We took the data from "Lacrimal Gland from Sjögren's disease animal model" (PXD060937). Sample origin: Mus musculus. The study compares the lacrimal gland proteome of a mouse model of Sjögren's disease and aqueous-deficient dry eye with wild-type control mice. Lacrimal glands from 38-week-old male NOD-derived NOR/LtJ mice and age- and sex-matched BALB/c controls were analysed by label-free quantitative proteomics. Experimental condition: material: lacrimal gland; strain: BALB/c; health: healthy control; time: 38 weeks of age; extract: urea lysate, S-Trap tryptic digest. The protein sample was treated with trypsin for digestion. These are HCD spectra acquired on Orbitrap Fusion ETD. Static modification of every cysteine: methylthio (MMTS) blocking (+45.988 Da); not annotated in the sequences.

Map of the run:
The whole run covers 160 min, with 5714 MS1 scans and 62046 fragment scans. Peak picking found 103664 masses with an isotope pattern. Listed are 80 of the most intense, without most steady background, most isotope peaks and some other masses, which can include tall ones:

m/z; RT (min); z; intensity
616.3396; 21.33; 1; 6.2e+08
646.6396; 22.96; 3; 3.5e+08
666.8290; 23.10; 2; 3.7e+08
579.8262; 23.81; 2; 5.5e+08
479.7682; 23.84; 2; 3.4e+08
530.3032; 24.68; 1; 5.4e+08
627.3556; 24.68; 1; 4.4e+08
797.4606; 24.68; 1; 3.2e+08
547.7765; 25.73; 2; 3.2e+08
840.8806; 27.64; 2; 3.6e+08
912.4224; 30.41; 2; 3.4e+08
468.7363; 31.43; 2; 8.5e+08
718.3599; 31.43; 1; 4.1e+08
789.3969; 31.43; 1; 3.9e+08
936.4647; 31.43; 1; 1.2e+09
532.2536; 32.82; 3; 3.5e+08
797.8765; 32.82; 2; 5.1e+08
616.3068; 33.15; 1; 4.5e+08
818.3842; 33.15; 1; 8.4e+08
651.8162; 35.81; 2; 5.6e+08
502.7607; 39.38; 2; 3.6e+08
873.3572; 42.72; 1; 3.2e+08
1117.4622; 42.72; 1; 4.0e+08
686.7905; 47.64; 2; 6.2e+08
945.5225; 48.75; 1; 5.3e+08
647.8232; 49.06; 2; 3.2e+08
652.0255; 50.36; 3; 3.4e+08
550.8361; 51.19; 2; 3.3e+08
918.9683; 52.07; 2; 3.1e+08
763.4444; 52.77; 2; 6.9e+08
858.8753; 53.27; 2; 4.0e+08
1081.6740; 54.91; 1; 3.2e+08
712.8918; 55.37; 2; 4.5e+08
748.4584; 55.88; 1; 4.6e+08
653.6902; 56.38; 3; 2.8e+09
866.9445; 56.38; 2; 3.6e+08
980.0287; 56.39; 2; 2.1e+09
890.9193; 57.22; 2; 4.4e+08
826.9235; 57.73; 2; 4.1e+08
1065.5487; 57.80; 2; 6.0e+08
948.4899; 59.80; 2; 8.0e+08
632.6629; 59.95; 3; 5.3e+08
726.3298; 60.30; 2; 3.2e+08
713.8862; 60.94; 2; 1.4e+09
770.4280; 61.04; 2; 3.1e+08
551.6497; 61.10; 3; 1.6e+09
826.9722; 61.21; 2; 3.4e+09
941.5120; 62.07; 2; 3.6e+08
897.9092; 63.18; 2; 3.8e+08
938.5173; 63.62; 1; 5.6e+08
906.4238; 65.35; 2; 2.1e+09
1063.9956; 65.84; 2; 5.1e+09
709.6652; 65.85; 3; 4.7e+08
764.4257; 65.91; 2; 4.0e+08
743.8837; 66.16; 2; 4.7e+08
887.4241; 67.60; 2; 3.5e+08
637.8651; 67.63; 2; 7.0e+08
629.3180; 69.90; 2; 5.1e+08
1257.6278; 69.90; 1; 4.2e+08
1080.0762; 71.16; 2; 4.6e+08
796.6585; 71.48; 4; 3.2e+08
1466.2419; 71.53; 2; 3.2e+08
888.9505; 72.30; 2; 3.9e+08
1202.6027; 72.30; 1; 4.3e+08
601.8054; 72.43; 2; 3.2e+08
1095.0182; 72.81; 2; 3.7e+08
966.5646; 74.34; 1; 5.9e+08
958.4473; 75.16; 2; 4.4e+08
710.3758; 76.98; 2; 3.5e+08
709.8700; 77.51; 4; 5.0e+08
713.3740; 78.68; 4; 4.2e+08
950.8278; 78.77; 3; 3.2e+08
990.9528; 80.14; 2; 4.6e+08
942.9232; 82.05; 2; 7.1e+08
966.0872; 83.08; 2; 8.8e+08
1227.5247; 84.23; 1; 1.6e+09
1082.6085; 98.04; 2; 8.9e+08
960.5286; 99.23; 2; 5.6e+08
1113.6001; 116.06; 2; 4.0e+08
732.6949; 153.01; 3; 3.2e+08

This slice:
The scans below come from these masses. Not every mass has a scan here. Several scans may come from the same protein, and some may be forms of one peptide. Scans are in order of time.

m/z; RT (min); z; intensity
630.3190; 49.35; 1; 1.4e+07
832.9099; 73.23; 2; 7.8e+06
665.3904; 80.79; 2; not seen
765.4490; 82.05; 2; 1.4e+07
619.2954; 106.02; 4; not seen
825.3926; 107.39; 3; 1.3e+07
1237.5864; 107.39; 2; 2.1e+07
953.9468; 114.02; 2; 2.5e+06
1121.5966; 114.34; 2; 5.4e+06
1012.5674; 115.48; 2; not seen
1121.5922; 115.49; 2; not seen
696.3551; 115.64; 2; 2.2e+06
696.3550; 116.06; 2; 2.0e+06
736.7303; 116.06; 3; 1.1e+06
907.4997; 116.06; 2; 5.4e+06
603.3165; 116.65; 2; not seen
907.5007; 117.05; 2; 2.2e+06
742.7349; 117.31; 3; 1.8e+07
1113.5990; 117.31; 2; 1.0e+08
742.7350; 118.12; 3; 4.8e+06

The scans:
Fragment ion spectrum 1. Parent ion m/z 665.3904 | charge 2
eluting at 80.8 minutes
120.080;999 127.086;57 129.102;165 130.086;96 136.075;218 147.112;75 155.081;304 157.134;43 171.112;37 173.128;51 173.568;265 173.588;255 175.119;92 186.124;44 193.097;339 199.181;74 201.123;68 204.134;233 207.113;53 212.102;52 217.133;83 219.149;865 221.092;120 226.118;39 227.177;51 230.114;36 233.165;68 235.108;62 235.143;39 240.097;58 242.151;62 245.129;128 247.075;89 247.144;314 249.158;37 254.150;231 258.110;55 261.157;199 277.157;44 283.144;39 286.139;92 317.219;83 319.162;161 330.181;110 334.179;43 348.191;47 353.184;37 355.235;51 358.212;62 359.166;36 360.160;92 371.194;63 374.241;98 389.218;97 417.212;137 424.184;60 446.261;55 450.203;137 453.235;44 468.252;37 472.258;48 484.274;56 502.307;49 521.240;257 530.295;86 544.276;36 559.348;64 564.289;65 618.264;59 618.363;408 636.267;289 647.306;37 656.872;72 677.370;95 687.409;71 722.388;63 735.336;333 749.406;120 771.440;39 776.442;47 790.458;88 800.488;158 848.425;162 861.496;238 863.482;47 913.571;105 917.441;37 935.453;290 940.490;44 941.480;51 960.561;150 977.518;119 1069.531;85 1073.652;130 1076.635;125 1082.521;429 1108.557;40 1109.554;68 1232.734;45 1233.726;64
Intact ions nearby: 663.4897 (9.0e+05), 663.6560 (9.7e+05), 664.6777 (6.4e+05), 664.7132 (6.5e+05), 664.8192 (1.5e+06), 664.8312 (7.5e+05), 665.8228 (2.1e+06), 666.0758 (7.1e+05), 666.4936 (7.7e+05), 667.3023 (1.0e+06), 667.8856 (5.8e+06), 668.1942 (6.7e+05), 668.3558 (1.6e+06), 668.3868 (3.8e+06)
Top hit: PGVYILQLEIGK
Estimated probability: 0.99
Source protein: Uncharacterized protein (A0ABJ3HPG1)
Labelled peaks:
mz,ion
127.086,a2+
129.102,y1-H2O+
130.086,y1-NH3+
136.075,imm. Y
147.112,y1+
155.081,b2+
186.124,y2-H2O+
204.134,y2+
254.150,b3+
317.219,y3+
389.218,a4+
417.212,b4+
446.261,y4+
530.295,b5+
559.348,y5+
687.409,y6+
771.440,b7+
800.488,y7+
913.571,y8+
1076.635,y9+
1232.734,y11+

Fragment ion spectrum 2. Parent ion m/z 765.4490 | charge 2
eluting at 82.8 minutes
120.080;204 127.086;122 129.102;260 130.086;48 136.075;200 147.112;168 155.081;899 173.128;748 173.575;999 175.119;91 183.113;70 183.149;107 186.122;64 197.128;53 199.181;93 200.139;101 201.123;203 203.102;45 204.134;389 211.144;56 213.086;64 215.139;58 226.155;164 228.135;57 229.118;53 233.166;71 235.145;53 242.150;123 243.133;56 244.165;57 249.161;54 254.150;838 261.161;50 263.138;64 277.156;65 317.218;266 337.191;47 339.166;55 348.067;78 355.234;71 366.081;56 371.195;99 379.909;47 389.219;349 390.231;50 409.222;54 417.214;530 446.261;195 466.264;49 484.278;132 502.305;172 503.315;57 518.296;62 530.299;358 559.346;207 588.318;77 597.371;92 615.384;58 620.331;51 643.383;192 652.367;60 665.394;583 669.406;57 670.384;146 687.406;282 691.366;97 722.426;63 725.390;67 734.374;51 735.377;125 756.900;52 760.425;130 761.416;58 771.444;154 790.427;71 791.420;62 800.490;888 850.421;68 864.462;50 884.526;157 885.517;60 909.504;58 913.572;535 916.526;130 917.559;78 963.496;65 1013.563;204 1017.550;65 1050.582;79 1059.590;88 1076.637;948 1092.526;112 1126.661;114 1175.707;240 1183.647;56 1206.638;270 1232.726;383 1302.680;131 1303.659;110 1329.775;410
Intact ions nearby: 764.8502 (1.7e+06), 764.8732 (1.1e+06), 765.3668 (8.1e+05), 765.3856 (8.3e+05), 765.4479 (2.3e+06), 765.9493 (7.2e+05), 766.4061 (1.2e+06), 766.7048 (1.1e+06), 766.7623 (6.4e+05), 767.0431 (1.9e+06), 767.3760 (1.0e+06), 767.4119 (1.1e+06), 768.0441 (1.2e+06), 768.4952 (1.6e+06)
Against scan 1, this peptide measures about 200.12 Da heavier. Recurring here: scan 1's y3+, y4+, y5+, y6+, y7+, y8+, y9+ and y11+.
Top hit: TVPGVYILQLEIGK
Estimated probability: 0.99
Source protein: Uncharacterized protein (A0ABJ3HPG1)
Labelled peaks:
mz,ion
127.086,int PG-CO
129.102,y1-H2O+
130.086,y1-NH3+
136.075,imm. Y
147.112,y1+
155.081,int PG
173.128,a2+
183.113,b2-H2O+
186.122,y2-H2O+
197.128,int VP
201.123,b2+
204.134,y2+
215.139,int LE-CO
235.145,int VY-CO
242.150,int LQ
243.133,int LE
249.161,int YI-CO
254.150,int VPG
263.138,int VY
277.156,int YI
317.218,y3+
337.191,b4-H2O+
355.234,int ILQ
371.195,int QLE
417.214,int PGVY
446.261,y4+
484.278,int LQLE
518.296,int YILQ
530.299,int PGVYI
559.346,y5+
643.383,int PGVYIL
665.394,y12++
670.384,y6-NH3+
687.406,y6+
800.490,y7+
913.572,y8+
1076.637,y9+
1175.707,y10+
1232.726,y11+
1329.775,y12+

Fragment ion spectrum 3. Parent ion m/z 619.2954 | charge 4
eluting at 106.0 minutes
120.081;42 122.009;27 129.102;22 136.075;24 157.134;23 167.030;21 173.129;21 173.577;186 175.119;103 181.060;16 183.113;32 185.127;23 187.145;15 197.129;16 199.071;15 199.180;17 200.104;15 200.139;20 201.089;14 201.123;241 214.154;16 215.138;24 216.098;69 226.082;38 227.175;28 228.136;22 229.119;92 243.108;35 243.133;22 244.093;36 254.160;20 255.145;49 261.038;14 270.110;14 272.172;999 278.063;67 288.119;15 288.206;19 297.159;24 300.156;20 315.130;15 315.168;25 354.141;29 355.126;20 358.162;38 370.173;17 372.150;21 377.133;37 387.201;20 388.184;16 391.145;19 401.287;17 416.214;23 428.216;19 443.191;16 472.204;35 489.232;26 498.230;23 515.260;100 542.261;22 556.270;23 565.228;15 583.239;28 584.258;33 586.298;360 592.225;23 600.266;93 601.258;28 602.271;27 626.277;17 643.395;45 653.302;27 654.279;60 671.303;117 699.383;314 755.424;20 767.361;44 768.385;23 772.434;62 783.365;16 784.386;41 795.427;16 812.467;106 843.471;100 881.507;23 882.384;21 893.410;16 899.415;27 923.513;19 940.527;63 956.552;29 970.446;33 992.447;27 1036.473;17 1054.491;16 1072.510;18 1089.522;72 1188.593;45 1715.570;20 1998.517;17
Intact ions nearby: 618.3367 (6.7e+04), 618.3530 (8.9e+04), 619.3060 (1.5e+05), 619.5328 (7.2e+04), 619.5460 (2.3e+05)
Top hit: DLENQALDATSQVCQILAQDPR
Estimated probability: 0.99
Source protein: Uncharacterized protein (A0ABJ3HPG1)
Labelled peaks:
mz,ion
157.134,int AL-CO
175.119,y1+
185.127,int AL
199.180,int IL-CO
200.104,int QA
200.139,int QV-CO
201.123,a2+
216.098,int SQ
226.082,int EN-H2O
227.175,int IL
228.136,int QV
229.119,b2+
243.108,int NQ
243.133,int LE
244.093,int EN
255.145,y2-NH3+
270.110,int DAT-H2O
272.172,y2+
278.063,int CQ
288.119,int DAT
297.159,int SQV-H2O
300.156,int ALD
315.130,int AQD
315.168,int SQV
354.141,int ENQ-H2O
358.162,b3+
370.173,y3-NH3+
372.150,int ENQ
377.133,int QVC
387.201,y3+
388.184,int ATSQ
416.214,int TSQV
428.216,int QALD
443.191,int ENQA
472.204,b4+
498.230,y4-NH3+
515.260,y4+
583.239,b5-NH3+
586.298,y5+
600.266,b5+
654.279,b6-NH3+
671.303,b6+
699.383,y6+
767.361,b7-NH3+
784.386,b7+
812.467,y7+
882.384,b8-NH3+
899.415,b8+
940.527,y8+
970.446,b9+
1089.522,y9+
1188.593,y10+

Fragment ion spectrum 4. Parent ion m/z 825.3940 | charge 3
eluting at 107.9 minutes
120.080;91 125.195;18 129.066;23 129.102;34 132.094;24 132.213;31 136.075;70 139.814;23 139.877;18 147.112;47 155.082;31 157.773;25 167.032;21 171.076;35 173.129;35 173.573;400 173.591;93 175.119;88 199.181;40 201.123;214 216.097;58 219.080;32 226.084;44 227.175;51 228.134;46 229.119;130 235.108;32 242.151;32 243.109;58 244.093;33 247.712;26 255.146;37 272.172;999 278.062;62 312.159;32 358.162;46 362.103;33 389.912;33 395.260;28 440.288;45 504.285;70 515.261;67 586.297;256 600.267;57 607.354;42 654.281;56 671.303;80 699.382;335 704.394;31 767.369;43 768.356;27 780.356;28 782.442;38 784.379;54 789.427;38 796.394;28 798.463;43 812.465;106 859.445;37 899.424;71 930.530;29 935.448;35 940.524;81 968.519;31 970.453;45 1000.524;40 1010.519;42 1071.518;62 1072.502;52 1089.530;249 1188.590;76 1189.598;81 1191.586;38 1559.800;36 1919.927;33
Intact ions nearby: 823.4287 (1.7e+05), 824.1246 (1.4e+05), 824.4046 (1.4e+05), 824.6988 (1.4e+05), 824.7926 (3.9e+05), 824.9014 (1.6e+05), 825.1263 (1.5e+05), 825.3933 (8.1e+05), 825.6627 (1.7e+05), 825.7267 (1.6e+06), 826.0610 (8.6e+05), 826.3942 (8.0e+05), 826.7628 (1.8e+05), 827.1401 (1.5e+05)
The same neutral mass as scan 3, at another charge, but 2 min later. Shared peaks include that scan's y2+, y4+, y5+, y6+, y7+, y8+, y9+ and y10+.
Top hit: DLENQALDATSQVCQILAQDPR
Estimated probability: 0.99
Source protein: Uncharacterized protein (A0ABJ3HPG1)
Labelled peaks:
mz,ion
175.119,y1+
199.181,int IL-CO
201.123,a2+
216.097,int SQ
226.084,int EN-H2O
227.175,int IL
228.134,int QV
229.119,b2+
242.151,int QI
243.109,int NQ
244.093,int EN
255.146,y2-NH3+
272.172,y2+
278.062,int CQ
358.162,b3+
515.261,y4+
586.297,y5+
600.267,b5+
654.281,b6-NH3+
671.303,b6+
699.382,y6+
784.379,b7+
812.465,y7+
940.524,y8+
970.453,b9+
1071.518,y9-H2O+
1072.502,y9-NH3+
1089.530,y9+
1188.590,y10+
1189.598,y10+ M+1

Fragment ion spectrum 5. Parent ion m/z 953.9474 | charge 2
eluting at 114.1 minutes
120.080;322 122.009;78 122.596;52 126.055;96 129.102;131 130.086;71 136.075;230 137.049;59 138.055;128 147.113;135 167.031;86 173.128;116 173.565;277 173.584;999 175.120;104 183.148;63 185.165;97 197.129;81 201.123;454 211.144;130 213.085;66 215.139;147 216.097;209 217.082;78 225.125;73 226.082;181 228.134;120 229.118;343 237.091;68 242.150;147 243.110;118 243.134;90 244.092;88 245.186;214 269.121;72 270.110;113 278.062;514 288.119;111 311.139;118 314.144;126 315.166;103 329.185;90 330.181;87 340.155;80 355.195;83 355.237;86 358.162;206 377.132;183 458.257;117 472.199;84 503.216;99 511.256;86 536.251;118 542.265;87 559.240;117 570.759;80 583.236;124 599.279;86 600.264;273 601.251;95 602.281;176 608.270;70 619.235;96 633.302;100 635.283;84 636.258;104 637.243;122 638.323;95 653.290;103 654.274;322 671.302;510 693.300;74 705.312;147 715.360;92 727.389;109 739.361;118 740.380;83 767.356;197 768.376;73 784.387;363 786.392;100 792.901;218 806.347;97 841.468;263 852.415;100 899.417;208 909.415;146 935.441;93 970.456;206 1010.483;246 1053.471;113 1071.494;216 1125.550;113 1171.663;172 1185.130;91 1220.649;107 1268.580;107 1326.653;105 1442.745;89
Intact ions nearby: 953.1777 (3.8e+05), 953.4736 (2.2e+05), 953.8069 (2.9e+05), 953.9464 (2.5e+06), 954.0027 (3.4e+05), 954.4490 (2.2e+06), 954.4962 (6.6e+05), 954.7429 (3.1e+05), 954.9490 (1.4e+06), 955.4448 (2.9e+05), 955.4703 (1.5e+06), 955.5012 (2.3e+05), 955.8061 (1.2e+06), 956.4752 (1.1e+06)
Relative to scan 3, the neutral mass is about 567.27 Da lighter. The peaks in common include scan 3's b2+, b3+, b4+, b5+, b6+, b7+, b8+ and b9+.
Top hit: DLENQALDATSQVCQIL
Estimated probability: 0.99
Source protein: Uncharacterized protein (A0ABJ3HPG1)
Labelled peaks:
mz,ion
201.123,a2+
229.118,b2+
245.186,y2+
270.110,int DAT-H2O
288.119,int DAT
314.144,int NQA
315.166,int SQV
340.155,b3-H2O+
355.237,y3-H2O+
358.162,b3+
377.132,int QVC
472.199,b4+
583.236,b5-NH3+
600.264,b5+
653.290,b6-H2O+
654.274,b6-NH3+
671.302,b6+
767.356,b7-NH3+
784.387,b7+
899.417,b8+
970.456,b9+
1053.471,b10-H2O+
1071.494,b10+
1268.580,b12-H2O+

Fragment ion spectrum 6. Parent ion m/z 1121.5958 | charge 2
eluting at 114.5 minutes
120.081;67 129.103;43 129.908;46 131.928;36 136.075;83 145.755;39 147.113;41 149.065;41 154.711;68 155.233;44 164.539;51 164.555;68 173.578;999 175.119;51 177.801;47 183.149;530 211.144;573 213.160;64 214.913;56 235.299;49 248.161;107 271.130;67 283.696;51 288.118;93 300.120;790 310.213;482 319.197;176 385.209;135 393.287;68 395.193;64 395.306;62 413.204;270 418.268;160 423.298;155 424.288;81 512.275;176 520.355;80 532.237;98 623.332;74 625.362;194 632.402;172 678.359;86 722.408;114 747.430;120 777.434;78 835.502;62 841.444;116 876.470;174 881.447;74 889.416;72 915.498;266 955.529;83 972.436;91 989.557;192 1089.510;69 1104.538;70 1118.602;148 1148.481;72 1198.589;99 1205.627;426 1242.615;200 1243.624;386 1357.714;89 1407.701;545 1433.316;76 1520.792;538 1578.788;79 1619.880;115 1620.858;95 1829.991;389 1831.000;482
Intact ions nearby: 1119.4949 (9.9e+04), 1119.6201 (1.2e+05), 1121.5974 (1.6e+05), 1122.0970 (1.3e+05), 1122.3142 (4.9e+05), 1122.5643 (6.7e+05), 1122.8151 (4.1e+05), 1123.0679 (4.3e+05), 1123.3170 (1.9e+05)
Top hit: SDPIPLVIW[Oxidation]SEIEDTIVATK
Estimated probability: 0.90
Source protein: Uncharacterized protein (A0ABJ3HPG1)
Labelled peaks:
mz,ion
129.103,y1-H2O+
147.113,y1+
183.149,int PI-CO
211.144,int PI
213.160,int LV
248.161,y2+
300.120,b3+
310.213,int PLV
319.197,y3+
385.209,a4+
395.193,b4-H2O+
413.204,b4+
418.268,y4+
423.298,int IPLV
520.355,int PIPLV
623.332,b6+
632.402,y6+
722.408,b7+
747.430,y7+
835.502,b8+
876.470,y8+
915.498,y16++
989.557,y9+
1118.602,y10+
1205.627,y11+
1407.701,y12+
1520.792,y13+
1619.880,y14+
1829.991,y16+
1831.000,y16+ M+1

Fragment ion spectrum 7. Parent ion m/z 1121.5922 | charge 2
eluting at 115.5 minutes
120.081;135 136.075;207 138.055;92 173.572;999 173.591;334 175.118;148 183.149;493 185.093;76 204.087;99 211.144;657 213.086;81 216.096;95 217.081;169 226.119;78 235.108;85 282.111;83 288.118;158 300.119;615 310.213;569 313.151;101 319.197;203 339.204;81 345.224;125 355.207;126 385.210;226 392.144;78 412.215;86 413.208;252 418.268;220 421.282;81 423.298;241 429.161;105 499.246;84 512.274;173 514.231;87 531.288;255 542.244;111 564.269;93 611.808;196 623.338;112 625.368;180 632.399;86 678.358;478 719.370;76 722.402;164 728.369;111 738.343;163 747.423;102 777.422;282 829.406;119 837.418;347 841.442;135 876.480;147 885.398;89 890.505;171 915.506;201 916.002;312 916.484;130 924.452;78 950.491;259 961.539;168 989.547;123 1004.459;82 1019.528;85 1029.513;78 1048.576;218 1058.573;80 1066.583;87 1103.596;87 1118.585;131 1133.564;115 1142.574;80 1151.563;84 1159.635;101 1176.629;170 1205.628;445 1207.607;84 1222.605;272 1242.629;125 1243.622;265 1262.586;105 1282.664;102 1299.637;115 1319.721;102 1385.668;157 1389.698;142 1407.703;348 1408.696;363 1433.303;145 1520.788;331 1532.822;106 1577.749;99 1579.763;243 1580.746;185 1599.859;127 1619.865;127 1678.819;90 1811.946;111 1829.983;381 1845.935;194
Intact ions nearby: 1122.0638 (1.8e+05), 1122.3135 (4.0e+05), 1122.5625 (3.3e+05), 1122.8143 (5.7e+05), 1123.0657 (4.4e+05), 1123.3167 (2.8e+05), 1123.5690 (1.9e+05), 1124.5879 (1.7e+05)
The same precursor as scan 6. Recurring here: that scan's y9+, y10+, y11+, y12+, y13+, y14+, y16+ and y16++.
Top hit: SDPIPLVIW[Oxidation]SEIEDTIVATK
Estimated probability: 0.90
Source protein: Uncharacterized protein (A0ABJ3HPG1)
Labelled peaks:
mz,ion
282.111,b3-H2O+
300.119,b3+
310.213,int PLV
319.197,y3+
385.210,a4+
413.208,b4+
418.268,y4+
421.282,int PIPL
423.298,int IPLV
623.338,b6+
625.368,int PLVIW[Oxidation]
632.399,y6+
722.402,b7+
747.423,y7+
876.480,y8+
915.506,y16++
916.002,y16++ M+1
989.547,y9+
1118.585,y10+
1205.628,y11+
1389.698,y12-H2O+
1407.703,y12+
1408.696,y12+ M+1
1520.788,y13+
1619.865,y14+
1811.946,y16-H2O+
1829.983,y16+

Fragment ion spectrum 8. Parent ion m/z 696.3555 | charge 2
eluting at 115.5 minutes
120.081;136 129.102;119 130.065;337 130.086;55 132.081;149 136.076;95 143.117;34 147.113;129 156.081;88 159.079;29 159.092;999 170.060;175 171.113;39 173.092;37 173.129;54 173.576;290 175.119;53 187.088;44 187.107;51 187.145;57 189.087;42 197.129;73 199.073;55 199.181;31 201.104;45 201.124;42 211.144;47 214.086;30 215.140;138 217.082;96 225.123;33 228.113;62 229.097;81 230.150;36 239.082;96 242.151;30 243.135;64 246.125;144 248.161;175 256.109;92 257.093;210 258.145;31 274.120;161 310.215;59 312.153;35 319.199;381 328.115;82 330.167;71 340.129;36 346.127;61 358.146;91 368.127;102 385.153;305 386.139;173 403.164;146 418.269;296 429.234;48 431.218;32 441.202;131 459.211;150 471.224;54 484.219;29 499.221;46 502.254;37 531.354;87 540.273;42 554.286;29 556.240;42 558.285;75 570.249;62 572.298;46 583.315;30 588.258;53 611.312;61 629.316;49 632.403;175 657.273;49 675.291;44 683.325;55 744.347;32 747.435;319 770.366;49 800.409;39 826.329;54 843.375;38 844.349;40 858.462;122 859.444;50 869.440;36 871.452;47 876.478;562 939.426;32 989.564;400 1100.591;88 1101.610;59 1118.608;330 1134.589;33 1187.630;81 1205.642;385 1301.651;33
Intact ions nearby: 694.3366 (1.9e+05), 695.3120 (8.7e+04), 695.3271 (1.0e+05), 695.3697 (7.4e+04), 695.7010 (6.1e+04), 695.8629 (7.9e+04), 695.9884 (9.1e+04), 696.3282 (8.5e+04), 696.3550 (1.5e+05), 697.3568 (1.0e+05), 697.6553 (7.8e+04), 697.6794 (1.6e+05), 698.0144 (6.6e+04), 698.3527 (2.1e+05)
Relative to scan 7, the neutral mass is about 850.47 Da lighter. Shared peaks include scan 7's y3+, y4+, y6+, y7+, y8+, y9+, y10+ and y11+.
Top hit: WSEIEDTIVATK
Estimated probability: 0.99
Source protein: Uncharacterized protein (A0ABJ3HPG1)
Labelled peaks:
mz,ion
129.102,y1-H2O+
130.086,y1-NH3+
143.117,int VA-CO
147.113,y1+
159.092,imm. W
171.113,int VA
173.092,int AT
187.145,int TI-CO
189.087,int SE-CO
197.129,int TI-H2O
199.073,int SE-H2O
215.140,int TI
217.082,int SE
225.123,int EI-H2O
230.150,y2-H2O+
243.135,int EI
246.125,a2+
248.161,y2+
256.109,b2-H2O+
274.120,b2+
319.199,y3+
328.115,int EDT-H2O
330.167,int SEI
346.127,int EDT
385.153,b3-H2O+
403.164,b3+
418.269,y4+
459.211,int SEIE
531.354,y5+
632.403,y6+
747.435,y7+
843.375,b7-H2O+
858.462,y8-H2O+
859.444,y8-NH3+
876.478,y8+
989.564,y9+
1100.591,y10-H2O+
1118.608,y10+
1187.630,y11-H2O+
1205.642,y11+

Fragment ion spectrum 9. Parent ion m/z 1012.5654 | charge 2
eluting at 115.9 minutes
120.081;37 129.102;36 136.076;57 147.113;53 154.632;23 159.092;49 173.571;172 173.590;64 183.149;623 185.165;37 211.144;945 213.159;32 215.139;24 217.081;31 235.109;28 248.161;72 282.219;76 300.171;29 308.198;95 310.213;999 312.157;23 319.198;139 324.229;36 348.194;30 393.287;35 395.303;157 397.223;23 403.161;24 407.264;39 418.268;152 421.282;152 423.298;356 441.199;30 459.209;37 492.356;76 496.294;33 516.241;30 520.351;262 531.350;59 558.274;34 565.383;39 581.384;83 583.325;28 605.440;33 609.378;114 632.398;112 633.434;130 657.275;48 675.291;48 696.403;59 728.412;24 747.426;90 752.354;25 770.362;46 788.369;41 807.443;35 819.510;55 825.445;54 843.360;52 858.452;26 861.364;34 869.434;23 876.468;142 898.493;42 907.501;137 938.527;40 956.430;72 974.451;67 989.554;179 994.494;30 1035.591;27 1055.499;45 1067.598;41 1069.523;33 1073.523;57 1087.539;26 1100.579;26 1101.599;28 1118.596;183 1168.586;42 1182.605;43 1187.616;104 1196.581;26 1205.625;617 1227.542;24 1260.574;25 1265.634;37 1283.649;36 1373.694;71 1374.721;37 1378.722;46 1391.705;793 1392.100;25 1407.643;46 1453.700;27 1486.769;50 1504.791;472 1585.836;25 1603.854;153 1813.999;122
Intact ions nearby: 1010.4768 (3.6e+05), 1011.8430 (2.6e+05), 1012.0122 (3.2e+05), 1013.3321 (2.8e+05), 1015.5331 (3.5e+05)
Compared with scan 8, this peptide measures about 632.42 Da heavier. The peaks in common include that scan's y4+, y5+, y6+, y7+, y8+, y9+, y10+ and y11+. Shifted by that mass: scan 8's b3+ to 1035.591 (b9+ here).
Top hit: PIPLVIWSEIEDTIVATK
Estimated probability: 0.99
Source protein: Uncharacterized protein (A0ABJ3HPG1)
Labelled peaks:
mz,ion
129.102,y1-H2O+
147.113,y1+
159.092,imm. W
183.149,a2+
185.165,int LV-CO
211.144,b2+
213.159,int LV
215.139,int TI
217.081,int SE
248.161,y2+
300.171,int IW
308.198,b3+
310.213,int PLV
319.198,y3+
324.229,int IPL
393.287,a4+
403.161,int WSE
418.268,y4+
421.282,b4+
423.298,int IPLV
459.209,int SEIE
492.356,a5+
520.351,b5+
531.350,y5+
605.440,a6+
609.378,int PLVIW
632.398,y6+
633.434,b6+
747.426,y7+
819.510,b7+
858.452,y8-H2O+
876.468,y8+
898.493,y16-H2O++
907.501,y16++
989.554,y9+
1035.591,b9+
1100.579,y10-H2O+
1118.596,y10+
1187.616,y11-H2O+
1205.625,y11+
1373.694,y12-H2O+
1374.721,b12-H2O+
1391.705,y12+
1486.769,y13-H2O+
1504.791,y13+
1585.836,y14-H2O+
1603.854,y14+
1813.999,y16+

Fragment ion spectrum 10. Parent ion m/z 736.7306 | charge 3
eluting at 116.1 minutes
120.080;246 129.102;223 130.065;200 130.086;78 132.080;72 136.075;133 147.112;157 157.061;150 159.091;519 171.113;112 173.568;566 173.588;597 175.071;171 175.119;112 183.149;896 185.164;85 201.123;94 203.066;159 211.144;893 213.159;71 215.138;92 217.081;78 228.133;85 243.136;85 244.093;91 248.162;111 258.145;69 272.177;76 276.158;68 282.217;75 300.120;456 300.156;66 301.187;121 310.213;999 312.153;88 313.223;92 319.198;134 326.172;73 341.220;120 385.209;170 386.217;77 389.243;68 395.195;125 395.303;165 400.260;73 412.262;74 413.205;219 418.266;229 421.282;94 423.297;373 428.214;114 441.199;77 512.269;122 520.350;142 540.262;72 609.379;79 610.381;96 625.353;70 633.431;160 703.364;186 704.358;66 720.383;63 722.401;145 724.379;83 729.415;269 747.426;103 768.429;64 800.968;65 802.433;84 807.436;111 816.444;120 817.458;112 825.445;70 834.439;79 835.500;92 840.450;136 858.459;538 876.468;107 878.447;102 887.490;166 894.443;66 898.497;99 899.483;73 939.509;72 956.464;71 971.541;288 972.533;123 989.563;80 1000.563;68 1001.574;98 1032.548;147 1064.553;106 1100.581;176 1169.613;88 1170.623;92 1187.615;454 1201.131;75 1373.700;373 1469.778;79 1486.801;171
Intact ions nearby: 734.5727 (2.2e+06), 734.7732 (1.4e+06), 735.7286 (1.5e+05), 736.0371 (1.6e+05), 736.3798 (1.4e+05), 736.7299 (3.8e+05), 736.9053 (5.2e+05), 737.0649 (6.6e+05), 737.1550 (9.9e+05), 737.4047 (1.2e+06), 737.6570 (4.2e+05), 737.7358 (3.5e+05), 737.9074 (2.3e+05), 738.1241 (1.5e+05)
Top hit: no peptide assigned

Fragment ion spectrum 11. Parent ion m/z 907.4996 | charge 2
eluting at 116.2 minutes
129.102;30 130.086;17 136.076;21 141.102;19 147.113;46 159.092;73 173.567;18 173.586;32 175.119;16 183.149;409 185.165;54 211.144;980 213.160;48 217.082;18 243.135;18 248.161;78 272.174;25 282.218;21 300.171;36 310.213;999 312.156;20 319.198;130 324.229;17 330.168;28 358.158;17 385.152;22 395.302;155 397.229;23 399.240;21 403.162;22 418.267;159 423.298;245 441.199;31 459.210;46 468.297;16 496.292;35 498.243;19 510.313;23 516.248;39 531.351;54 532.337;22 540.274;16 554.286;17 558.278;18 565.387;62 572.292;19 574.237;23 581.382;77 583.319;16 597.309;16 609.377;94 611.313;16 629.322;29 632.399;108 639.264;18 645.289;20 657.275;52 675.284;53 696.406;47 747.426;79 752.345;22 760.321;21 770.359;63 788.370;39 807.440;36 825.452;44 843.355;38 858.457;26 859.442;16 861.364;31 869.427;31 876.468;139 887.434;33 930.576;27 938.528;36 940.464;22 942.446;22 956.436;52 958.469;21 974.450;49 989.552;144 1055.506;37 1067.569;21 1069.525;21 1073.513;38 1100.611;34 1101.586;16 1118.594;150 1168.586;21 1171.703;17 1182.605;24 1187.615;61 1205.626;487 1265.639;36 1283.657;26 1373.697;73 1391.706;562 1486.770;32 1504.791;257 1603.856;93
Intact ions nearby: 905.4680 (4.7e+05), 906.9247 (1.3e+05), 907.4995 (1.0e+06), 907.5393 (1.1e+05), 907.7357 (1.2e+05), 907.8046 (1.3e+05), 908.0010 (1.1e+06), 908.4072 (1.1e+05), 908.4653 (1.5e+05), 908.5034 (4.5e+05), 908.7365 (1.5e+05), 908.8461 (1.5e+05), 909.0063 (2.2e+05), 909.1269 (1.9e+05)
Relative to scan 9, this peptide measures about 210.13 Da lighter. The peaks in common include that scan's y7+, y8+, y9+, y10+, y11+, y12+, y13+ and y14+. Moved by the same mass: that scan's b5+ to 310.213 (b3+ here), b6+ to 423.298 (b4+ here), b7+ to 609.377 (b5+ here), b9+ to 825.452 (b7+ here).
Top hit: PLVIWSEIEDTIVATK
Estimated probability: 0.99
Source protein: Uncharacterized protein (A0ABJ3HPG1)
Labelled peaks:
mz,ion
129.102,y1-H2O+
130.086,y1-NH3+
147.113,y1+
159.092,imm. W
183.149,a2+
185.165,int LV-CO
211.144,b2+
213.160,int LV
217.082,int SE
243.135,int EI
248.161,y2+
272.174,int IW-CO
282.218,a3+
300.171,int IW
310.213,b3+
312.156,int SEI-H2O
319.198,y3+
330.168,int SEI
358.158,int IED
385.152,int WSE-H2O
395.302,a4+
399.240,int VIW
403.162,int WSE
418.267,y4+
423.298,b4+
459.210,int SEIE
516.248,int IWSE
531.351,y5+
581.382,a5+
609.377,b5+
632.399,y6+
696.406,b6+
747.426,y7+
807.440,b7-H2O+
825.452,b7+
858.457,y8-H2O+
859.442,y8-NH3+
876.468,y8+
938.528,b8+
989.552,y9+
1067.569,b9+
1118.594,y10+
1182.605,b10+
1187.615,y11-H2O+
1205.626,y11+
1265.639,b11-H2O+
1283.657,b11+
1373.697,y12-H2O+
1391.706,y12+
1486.770,y13-H2O+
1504.791,y13+
1603.856,y14+

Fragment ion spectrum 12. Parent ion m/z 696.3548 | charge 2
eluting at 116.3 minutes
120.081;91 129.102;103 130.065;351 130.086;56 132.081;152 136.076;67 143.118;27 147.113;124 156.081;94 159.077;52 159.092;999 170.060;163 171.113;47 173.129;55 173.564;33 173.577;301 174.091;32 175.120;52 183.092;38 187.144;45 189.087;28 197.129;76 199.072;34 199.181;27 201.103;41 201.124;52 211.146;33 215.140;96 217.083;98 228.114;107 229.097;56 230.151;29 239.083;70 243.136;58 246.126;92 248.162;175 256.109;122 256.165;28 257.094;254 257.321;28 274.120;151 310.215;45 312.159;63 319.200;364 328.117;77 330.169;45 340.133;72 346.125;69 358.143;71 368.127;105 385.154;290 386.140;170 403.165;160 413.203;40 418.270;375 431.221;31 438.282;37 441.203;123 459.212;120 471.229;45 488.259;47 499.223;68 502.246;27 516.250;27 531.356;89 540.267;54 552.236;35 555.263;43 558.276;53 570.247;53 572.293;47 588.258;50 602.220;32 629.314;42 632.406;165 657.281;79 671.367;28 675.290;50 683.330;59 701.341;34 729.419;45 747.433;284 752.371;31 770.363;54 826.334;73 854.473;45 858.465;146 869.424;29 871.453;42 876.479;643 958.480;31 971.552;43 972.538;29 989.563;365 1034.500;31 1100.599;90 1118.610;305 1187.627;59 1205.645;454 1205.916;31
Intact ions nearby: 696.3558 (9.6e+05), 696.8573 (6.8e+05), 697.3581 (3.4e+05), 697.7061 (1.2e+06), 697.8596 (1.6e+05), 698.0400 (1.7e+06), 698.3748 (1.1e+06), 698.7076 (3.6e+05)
Same precursor as scan 8. The peaks in common include scan 8's y4+, y5+, y6+, y7+, y8+, y9+, y10+ and y11+.
Top hit: WSEIEDTIVATK
Estimated probability: 0.99
Source protein: Uncharacterized protein (A0ABJ3HPG1)
Labelled peaks:
mz,ion
129.102,y1-H2O+
130.086,y1-NH3+
143.118,int VA-CO
147.113,y1+
159.092,imm. W
171.113,int VA
189.087,int SE-CO
197.129,int TI-H2O
199.072,int SE-H2O
215.140,int TI
217.083,int SE
230.151,y2-H2O+
243.136,int EI
246.126,a2+
248.162,y2+
256.109,b2-H2O+
274.120,b2+
312.159,int SEI-H2O
319.200,y3+
328.117,int EDT-H2O
330.169,int SEI
346.125,int EDT
385.154,b3-H2O+
403.165,b3+
418.270,y4+
459.212,int SEIE
488.259,a4+
516.250,b4+
531.356,y5+
632.406,y6+
729.419,y7-H2O+
747.433,y7+
858.465,y8-H2O+
876.479,y8+
971.552,y9-H2O+
972.538,y9-NH3+
989.563,y9+
1100.599,y10-H2O+
1118.610,y10+
1187.627,y11-H2O+
1205.645,y11+

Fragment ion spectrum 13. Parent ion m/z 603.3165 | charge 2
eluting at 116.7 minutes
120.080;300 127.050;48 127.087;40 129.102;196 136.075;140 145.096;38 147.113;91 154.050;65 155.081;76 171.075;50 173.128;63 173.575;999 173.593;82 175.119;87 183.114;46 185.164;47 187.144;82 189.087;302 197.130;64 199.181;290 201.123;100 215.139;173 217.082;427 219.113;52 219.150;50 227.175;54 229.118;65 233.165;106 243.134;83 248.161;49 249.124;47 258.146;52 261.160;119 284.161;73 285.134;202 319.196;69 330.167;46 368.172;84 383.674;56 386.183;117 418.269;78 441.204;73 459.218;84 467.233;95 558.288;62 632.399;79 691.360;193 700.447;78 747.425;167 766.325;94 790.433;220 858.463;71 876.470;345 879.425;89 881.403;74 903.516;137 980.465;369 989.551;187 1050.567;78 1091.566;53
Against scan 12, the neutral mass is about 186.08 Da lighter. Shared peaks include that scan's y1+, y2+, y3+, y4+, y6+, y7+, y8+ and y9+. Shifted by that mass: scan 12's b3+ to 217.082 (b2+ here), b4+ to 330.167 (b3+ here).
Top hit: SEIEDTIVATK
Estimated probability: 0.99
Source protein: Uncharacterized protein (A0ABJ3HPG1)
Labelled peaks:
mz,ion
129.102,y1-H2O+
147.113,y1+
189.087,a2+
217.082,b2+
248.161,y2+
319.196,y3+
330.167,b3+
418.269,y4+
441.204,b4-H2O+
632.399,y6+
747.425,y7+
858.463,y8-H2O+
876.470,y8+
989.551,y9+

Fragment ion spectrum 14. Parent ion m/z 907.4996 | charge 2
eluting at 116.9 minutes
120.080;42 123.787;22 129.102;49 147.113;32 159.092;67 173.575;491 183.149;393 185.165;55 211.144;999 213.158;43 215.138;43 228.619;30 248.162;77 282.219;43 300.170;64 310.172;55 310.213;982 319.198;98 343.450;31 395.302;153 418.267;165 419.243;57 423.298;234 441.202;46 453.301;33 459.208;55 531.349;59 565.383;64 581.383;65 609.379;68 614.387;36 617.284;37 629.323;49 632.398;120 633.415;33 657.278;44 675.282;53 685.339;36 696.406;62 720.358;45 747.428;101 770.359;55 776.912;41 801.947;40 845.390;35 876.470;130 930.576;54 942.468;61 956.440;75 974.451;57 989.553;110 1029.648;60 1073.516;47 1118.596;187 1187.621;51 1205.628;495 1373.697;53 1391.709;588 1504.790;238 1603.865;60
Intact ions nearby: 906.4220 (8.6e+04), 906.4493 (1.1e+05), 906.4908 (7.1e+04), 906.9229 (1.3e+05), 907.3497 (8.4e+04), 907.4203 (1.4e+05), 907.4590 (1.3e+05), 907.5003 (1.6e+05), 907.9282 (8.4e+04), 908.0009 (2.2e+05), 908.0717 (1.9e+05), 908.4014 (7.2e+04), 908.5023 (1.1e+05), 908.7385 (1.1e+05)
Same precursor as scan 11. Shared peaks include scan 11's y7+, y8+, y9+, y10+, y11+, y12+, y13+ and y14+.
Top hit: PLVIWSEIEDTIVATK
Estimated probability: 0.99
Source protein: Uncharacterized protein (A0ABJ3HPG1)
Labelled peaks:
mz,ion
129.102,y1-H2O+
147.113,y1+
159.092,imm. W
183.149,a2+
185.165,int LV-CO
211.144,b2+
213.158,int LV
215.138,int TI
248.162,y2+
282.219,a3+
300.170,int IW
310.213,b3+
319.198,y3+
395.302,a4+
418.267,y4+
423.298,b4+
459.208,int SEIE
531.349,y5+
581.383,a5+
609.379,b5+
614.387,y6-H2O+
632.398,y6+
696.406,b6+
747.428,y7+
876.470,y8+
989.553,y9+
1118.596,y10+
1187.621,y11-H2O+
1205.628,y11+
1373.697,y12-H2O+
1391.709,y12+
1504.790,y13+
1603.865,y14+

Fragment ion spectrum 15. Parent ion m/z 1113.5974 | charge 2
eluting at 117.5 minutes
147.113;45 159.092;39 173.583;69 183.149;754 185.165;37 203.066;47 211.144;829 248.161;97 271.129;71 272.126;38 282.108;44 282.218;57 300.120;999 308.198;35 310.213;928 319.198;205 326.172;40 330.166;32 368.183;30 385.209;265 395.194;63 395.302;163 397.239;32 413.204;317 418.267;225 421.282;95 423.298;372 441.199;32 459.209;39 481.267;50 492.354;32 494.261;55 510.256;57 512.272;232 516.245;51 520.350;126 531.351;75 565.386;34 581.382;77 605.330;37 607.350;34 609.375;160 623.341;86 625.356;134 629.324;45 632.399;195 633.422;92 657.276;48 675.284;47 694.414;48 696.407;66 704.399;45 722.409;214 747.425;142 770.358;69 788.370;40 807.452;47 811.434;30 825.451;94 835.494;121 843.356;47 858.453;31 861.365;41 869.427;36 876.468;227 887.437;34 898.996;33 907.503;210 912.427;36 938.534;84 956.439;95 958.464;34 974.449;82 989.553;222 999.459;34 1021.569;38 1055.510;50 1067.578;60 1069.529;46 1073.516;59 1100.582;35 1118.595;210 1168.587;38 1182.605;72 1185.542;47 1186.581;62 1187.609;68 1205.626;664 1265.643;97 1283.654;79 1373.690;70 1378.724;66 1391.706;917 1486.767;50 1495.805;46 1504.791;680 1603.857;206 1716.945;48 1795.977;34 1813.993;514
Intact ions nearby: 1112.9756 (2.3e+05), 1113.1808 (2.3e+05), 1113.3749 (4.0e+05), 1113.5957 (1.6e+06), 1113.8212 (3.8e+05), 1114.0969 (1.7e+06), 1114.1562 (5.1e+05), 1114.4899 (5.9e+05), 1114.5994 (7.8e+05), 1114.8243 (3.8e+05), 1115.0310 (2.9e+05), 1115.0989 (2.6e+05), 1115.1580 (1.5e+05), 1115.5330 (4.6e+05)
Against scan 7, this peptide measures about 15.99 Da lighter. The peaks in common include scan 7's y3+, y4+, y6+, y7+, y8+, y9+, y10+ and y11+. Shifted by that mass, divided by the ion's charge: that scan's y12+ to 1391.706, y13+ to 1504.791, y14+ to 1603.857, y16+ to 1813.993, y16++ to 907.503.
Top hit: SDPIPLVIWSEIEDTIVATK
Estimated probability: 0.99
Source protein: Uncharacterized protein (A0ABJ3HPG1)
Labelled peaks:
mz,ion
147.113,y1+
159.092,imm. W
183.149,int PI-CO
203.066,b2+
211.144,int PI
248.161,y2+
272.126,a3+
282.108,b3-H2O+
300.120,b3+
308.198,int PIP
310.213,int PLV
319.198,y3+
326.172,int DPI
330.166,int SEI
385.209,a4+
395.194,b4-H2O+
413.204,b4+
418.267,y4+
421.282,int PIPL
423.298,int IPLV
459.209,int SEIE
510.256,b5+
516.245,int IWSE
520.350,int PIPLV
531.351,y5+
605.330,b6-H2O+
609.375,int PLVIW
623.341,b6+
632.399,y6+
694.414,a7+
696.407,int PLVIWS
704.399,b7-H2O+
722.409,b7+
747.425,y7+
835.494,b8+
858.453,y8-H2O+
876.468,y8+
898.996,y16-NH3++
907.503,y16++
989.553,y9+
1021.569,b9+
1100.582,y10-H2O+
1118.595,y10+
1187.609,y11-H2O+
1205.626,y11+
1373.690,y12-H2O+
1391.706,y12+
1486.767,y13-H2O+
1504.791,y13+
1603.857,y14+
1716.945,y15+
1795.977,y16-H2O+
1813.993,y16+

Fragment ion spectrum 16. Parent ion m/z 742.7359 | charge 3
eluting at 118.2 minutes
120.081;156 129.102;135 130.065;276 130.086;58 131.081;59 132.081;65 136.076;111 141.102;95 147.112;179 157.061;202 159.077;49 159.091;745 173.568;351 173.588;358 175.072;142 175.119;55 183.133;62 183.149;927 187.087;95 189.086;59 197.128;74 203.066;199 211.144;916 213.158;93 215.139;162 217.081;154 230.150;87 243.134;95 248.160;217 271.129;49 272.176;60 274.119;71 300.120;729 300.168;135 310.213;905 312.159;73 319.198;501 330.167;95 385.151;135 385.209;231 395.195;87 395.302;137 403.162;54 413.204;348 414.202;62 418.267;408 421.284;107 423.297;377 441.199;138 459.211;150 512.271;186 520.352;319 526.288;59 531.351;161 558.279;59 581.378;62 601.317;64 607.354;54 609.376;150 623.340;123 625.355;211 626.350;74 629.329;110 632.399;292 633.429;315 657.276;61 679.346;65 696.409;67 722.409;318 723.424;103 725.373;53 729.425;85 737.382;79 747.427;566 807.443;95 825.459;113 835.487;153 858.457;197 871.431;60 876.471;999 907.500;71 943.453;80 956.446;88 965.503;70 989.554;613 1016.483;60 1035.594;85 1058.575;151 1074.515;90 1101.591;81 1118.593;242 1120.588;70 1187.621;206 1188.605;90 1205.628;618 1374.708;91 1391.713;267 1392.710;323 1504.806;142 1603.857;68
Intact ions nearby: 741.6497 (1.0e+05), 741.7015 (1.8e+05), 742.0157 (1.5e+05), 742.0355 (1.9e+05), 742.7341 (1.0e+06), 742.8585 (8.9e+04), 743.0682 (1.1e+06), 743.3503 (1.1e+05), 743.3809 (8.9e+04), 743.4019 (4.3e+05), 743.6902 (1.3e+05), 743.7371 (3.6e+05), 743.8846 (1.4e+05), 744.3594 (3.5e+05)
The same neutral mass as scan 15, in a different charge state. Recurring here: that scan's y7+, y8+, y9+, y10+, y11+, y12+, y14+ and y16++.
Top hit: SDPIPLVIWSEIEDTIVATK
Estimated probability: 0.99
Source protein: Uncharacterized protein (A0ABJ3HPG1)
Labelled peaks:
mz,ion
129.102,y1-H2O+
130.086,y1-NH3+
147.112,y1+
159.091,imm. W
175.072,a2+
183.149,int PI-CO
189.086,int SE-CO
197.128,int TI-H2O
203.066,b2+
211.144,int PI
213.158,int LV
215.139,int TI
217.081,int SE
230.150,y2-H2O+
243.134,int EI
248.160,y2+
274.119,int WS
300.120,b3+
310.213,int PLV
319.198,y3+
330.167,int SEI
385.151,int WSE-H2O
385.209,a4+
395.195,b4-H2O+
403.162,int WSE
413.204,b4+
418.267,y4+
421.284,int PIPL
423.297,int IPLV
459.211,int SEIE
520.352,int PIPLV
531.351,y5+
609.376,int PLVIW
623.340,b6+
632.399,y6+
696.409,int PLVIWS
722.409,b7+
747.427,y7+
835.487,b8+
858.457,y8-H2O+
876.471,y8+
907.500,y16++
989.554,y9+
1118.593,y10+
1187.621,y11-H2O+
1188.605,y11-NH3+
1205.628,y11+
1391.713,y12+
1392.710,y12+ M+1
1603.857,y14+

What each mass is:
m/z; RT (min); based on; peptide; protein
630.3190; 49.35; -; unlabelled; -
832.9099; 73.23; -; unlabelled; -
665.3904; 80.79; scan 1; PGVYILQLEIGK; Uncharacterized protein (A0ABJ3HPG1)
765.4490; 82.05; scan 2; TVPGVYILQLEIGK; Uncharacterized protein (A0ABJ3HPG1)
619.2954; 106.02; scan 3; DLENQALDATSQVCQILAQDPR; Uncharacterized protein (A0ABJ3HPG1)
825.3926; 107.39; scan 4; DLENQALDATSQVCQILAQDPR; Uncharacterized protein (A0ABJ3HPG1)
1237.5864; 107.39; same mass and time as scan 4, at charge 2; DLENQALDATSQVCQILAQDPR; Uncharacterized protein (A0ABJ3HPG1)
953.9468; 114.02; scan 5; DLENQALDATSQVCQIL; Uncharacterized protein (A0ABJ3HPG1)
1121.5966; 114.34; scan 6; SDPIPLVIW[Oxidation]SEIEDTIVATK; Uncharacterized protein (A0ABJ3HPG1)
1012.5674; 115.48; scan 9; PIPLVIWSEIEDTIVATK; Uncharacterized protein (A0ABJ3HPG1)
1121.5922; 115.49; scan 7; SDPIPLVIW[Oxidation]SEIEDTIVATK; Uncharacterized protein (A0ABJ3HPG1)
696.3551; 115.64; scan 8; WSEIEDTIVATK; Uncharacterized protein (A0ABJ3HPG1)
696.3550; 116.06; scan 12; WSEIEDTIVATK; Uncharacterized protein (A0ABJ3HPG1)
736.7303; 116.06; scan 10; unlabelled; -
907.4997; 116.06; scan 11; PLVIWSEIEDTIVATK; Uncharacterized protein (A0ABJ3HPG1)
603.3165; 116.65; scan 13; SEIEDTIVATK; Uncharacterized protein (A0ABJ3HPG1)
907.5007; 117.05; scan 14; PLVIWSEIEDTIVATK; Uncharacterized protein (A0ABJ3HPG1)
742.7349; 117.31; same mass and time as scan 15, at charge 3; SDPIPLVIWSEIEDTIVATK; Uncharacterized protein (A0ABJ3HPG1)
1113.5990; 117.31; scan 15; SDPIPLVIWSEIEDTIVATK; Uncharacterized protein (A0ABJ3HPG1)
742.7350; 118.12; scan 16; SDPIPLVIWSEIEDTIVATK; Uncharacterized protein (A0ABJ3HPG1)

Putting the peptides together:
- Scans 1, 2, 3, 4, 5, 6, 7, 8, 9, 11, 12, 13, 14, 15 and 16: 9 peptides of Uncharacterized protein (A0ABJ3HPG1). These scans cover residues 33-52, 60-73 and 78-99 of its 150 residues.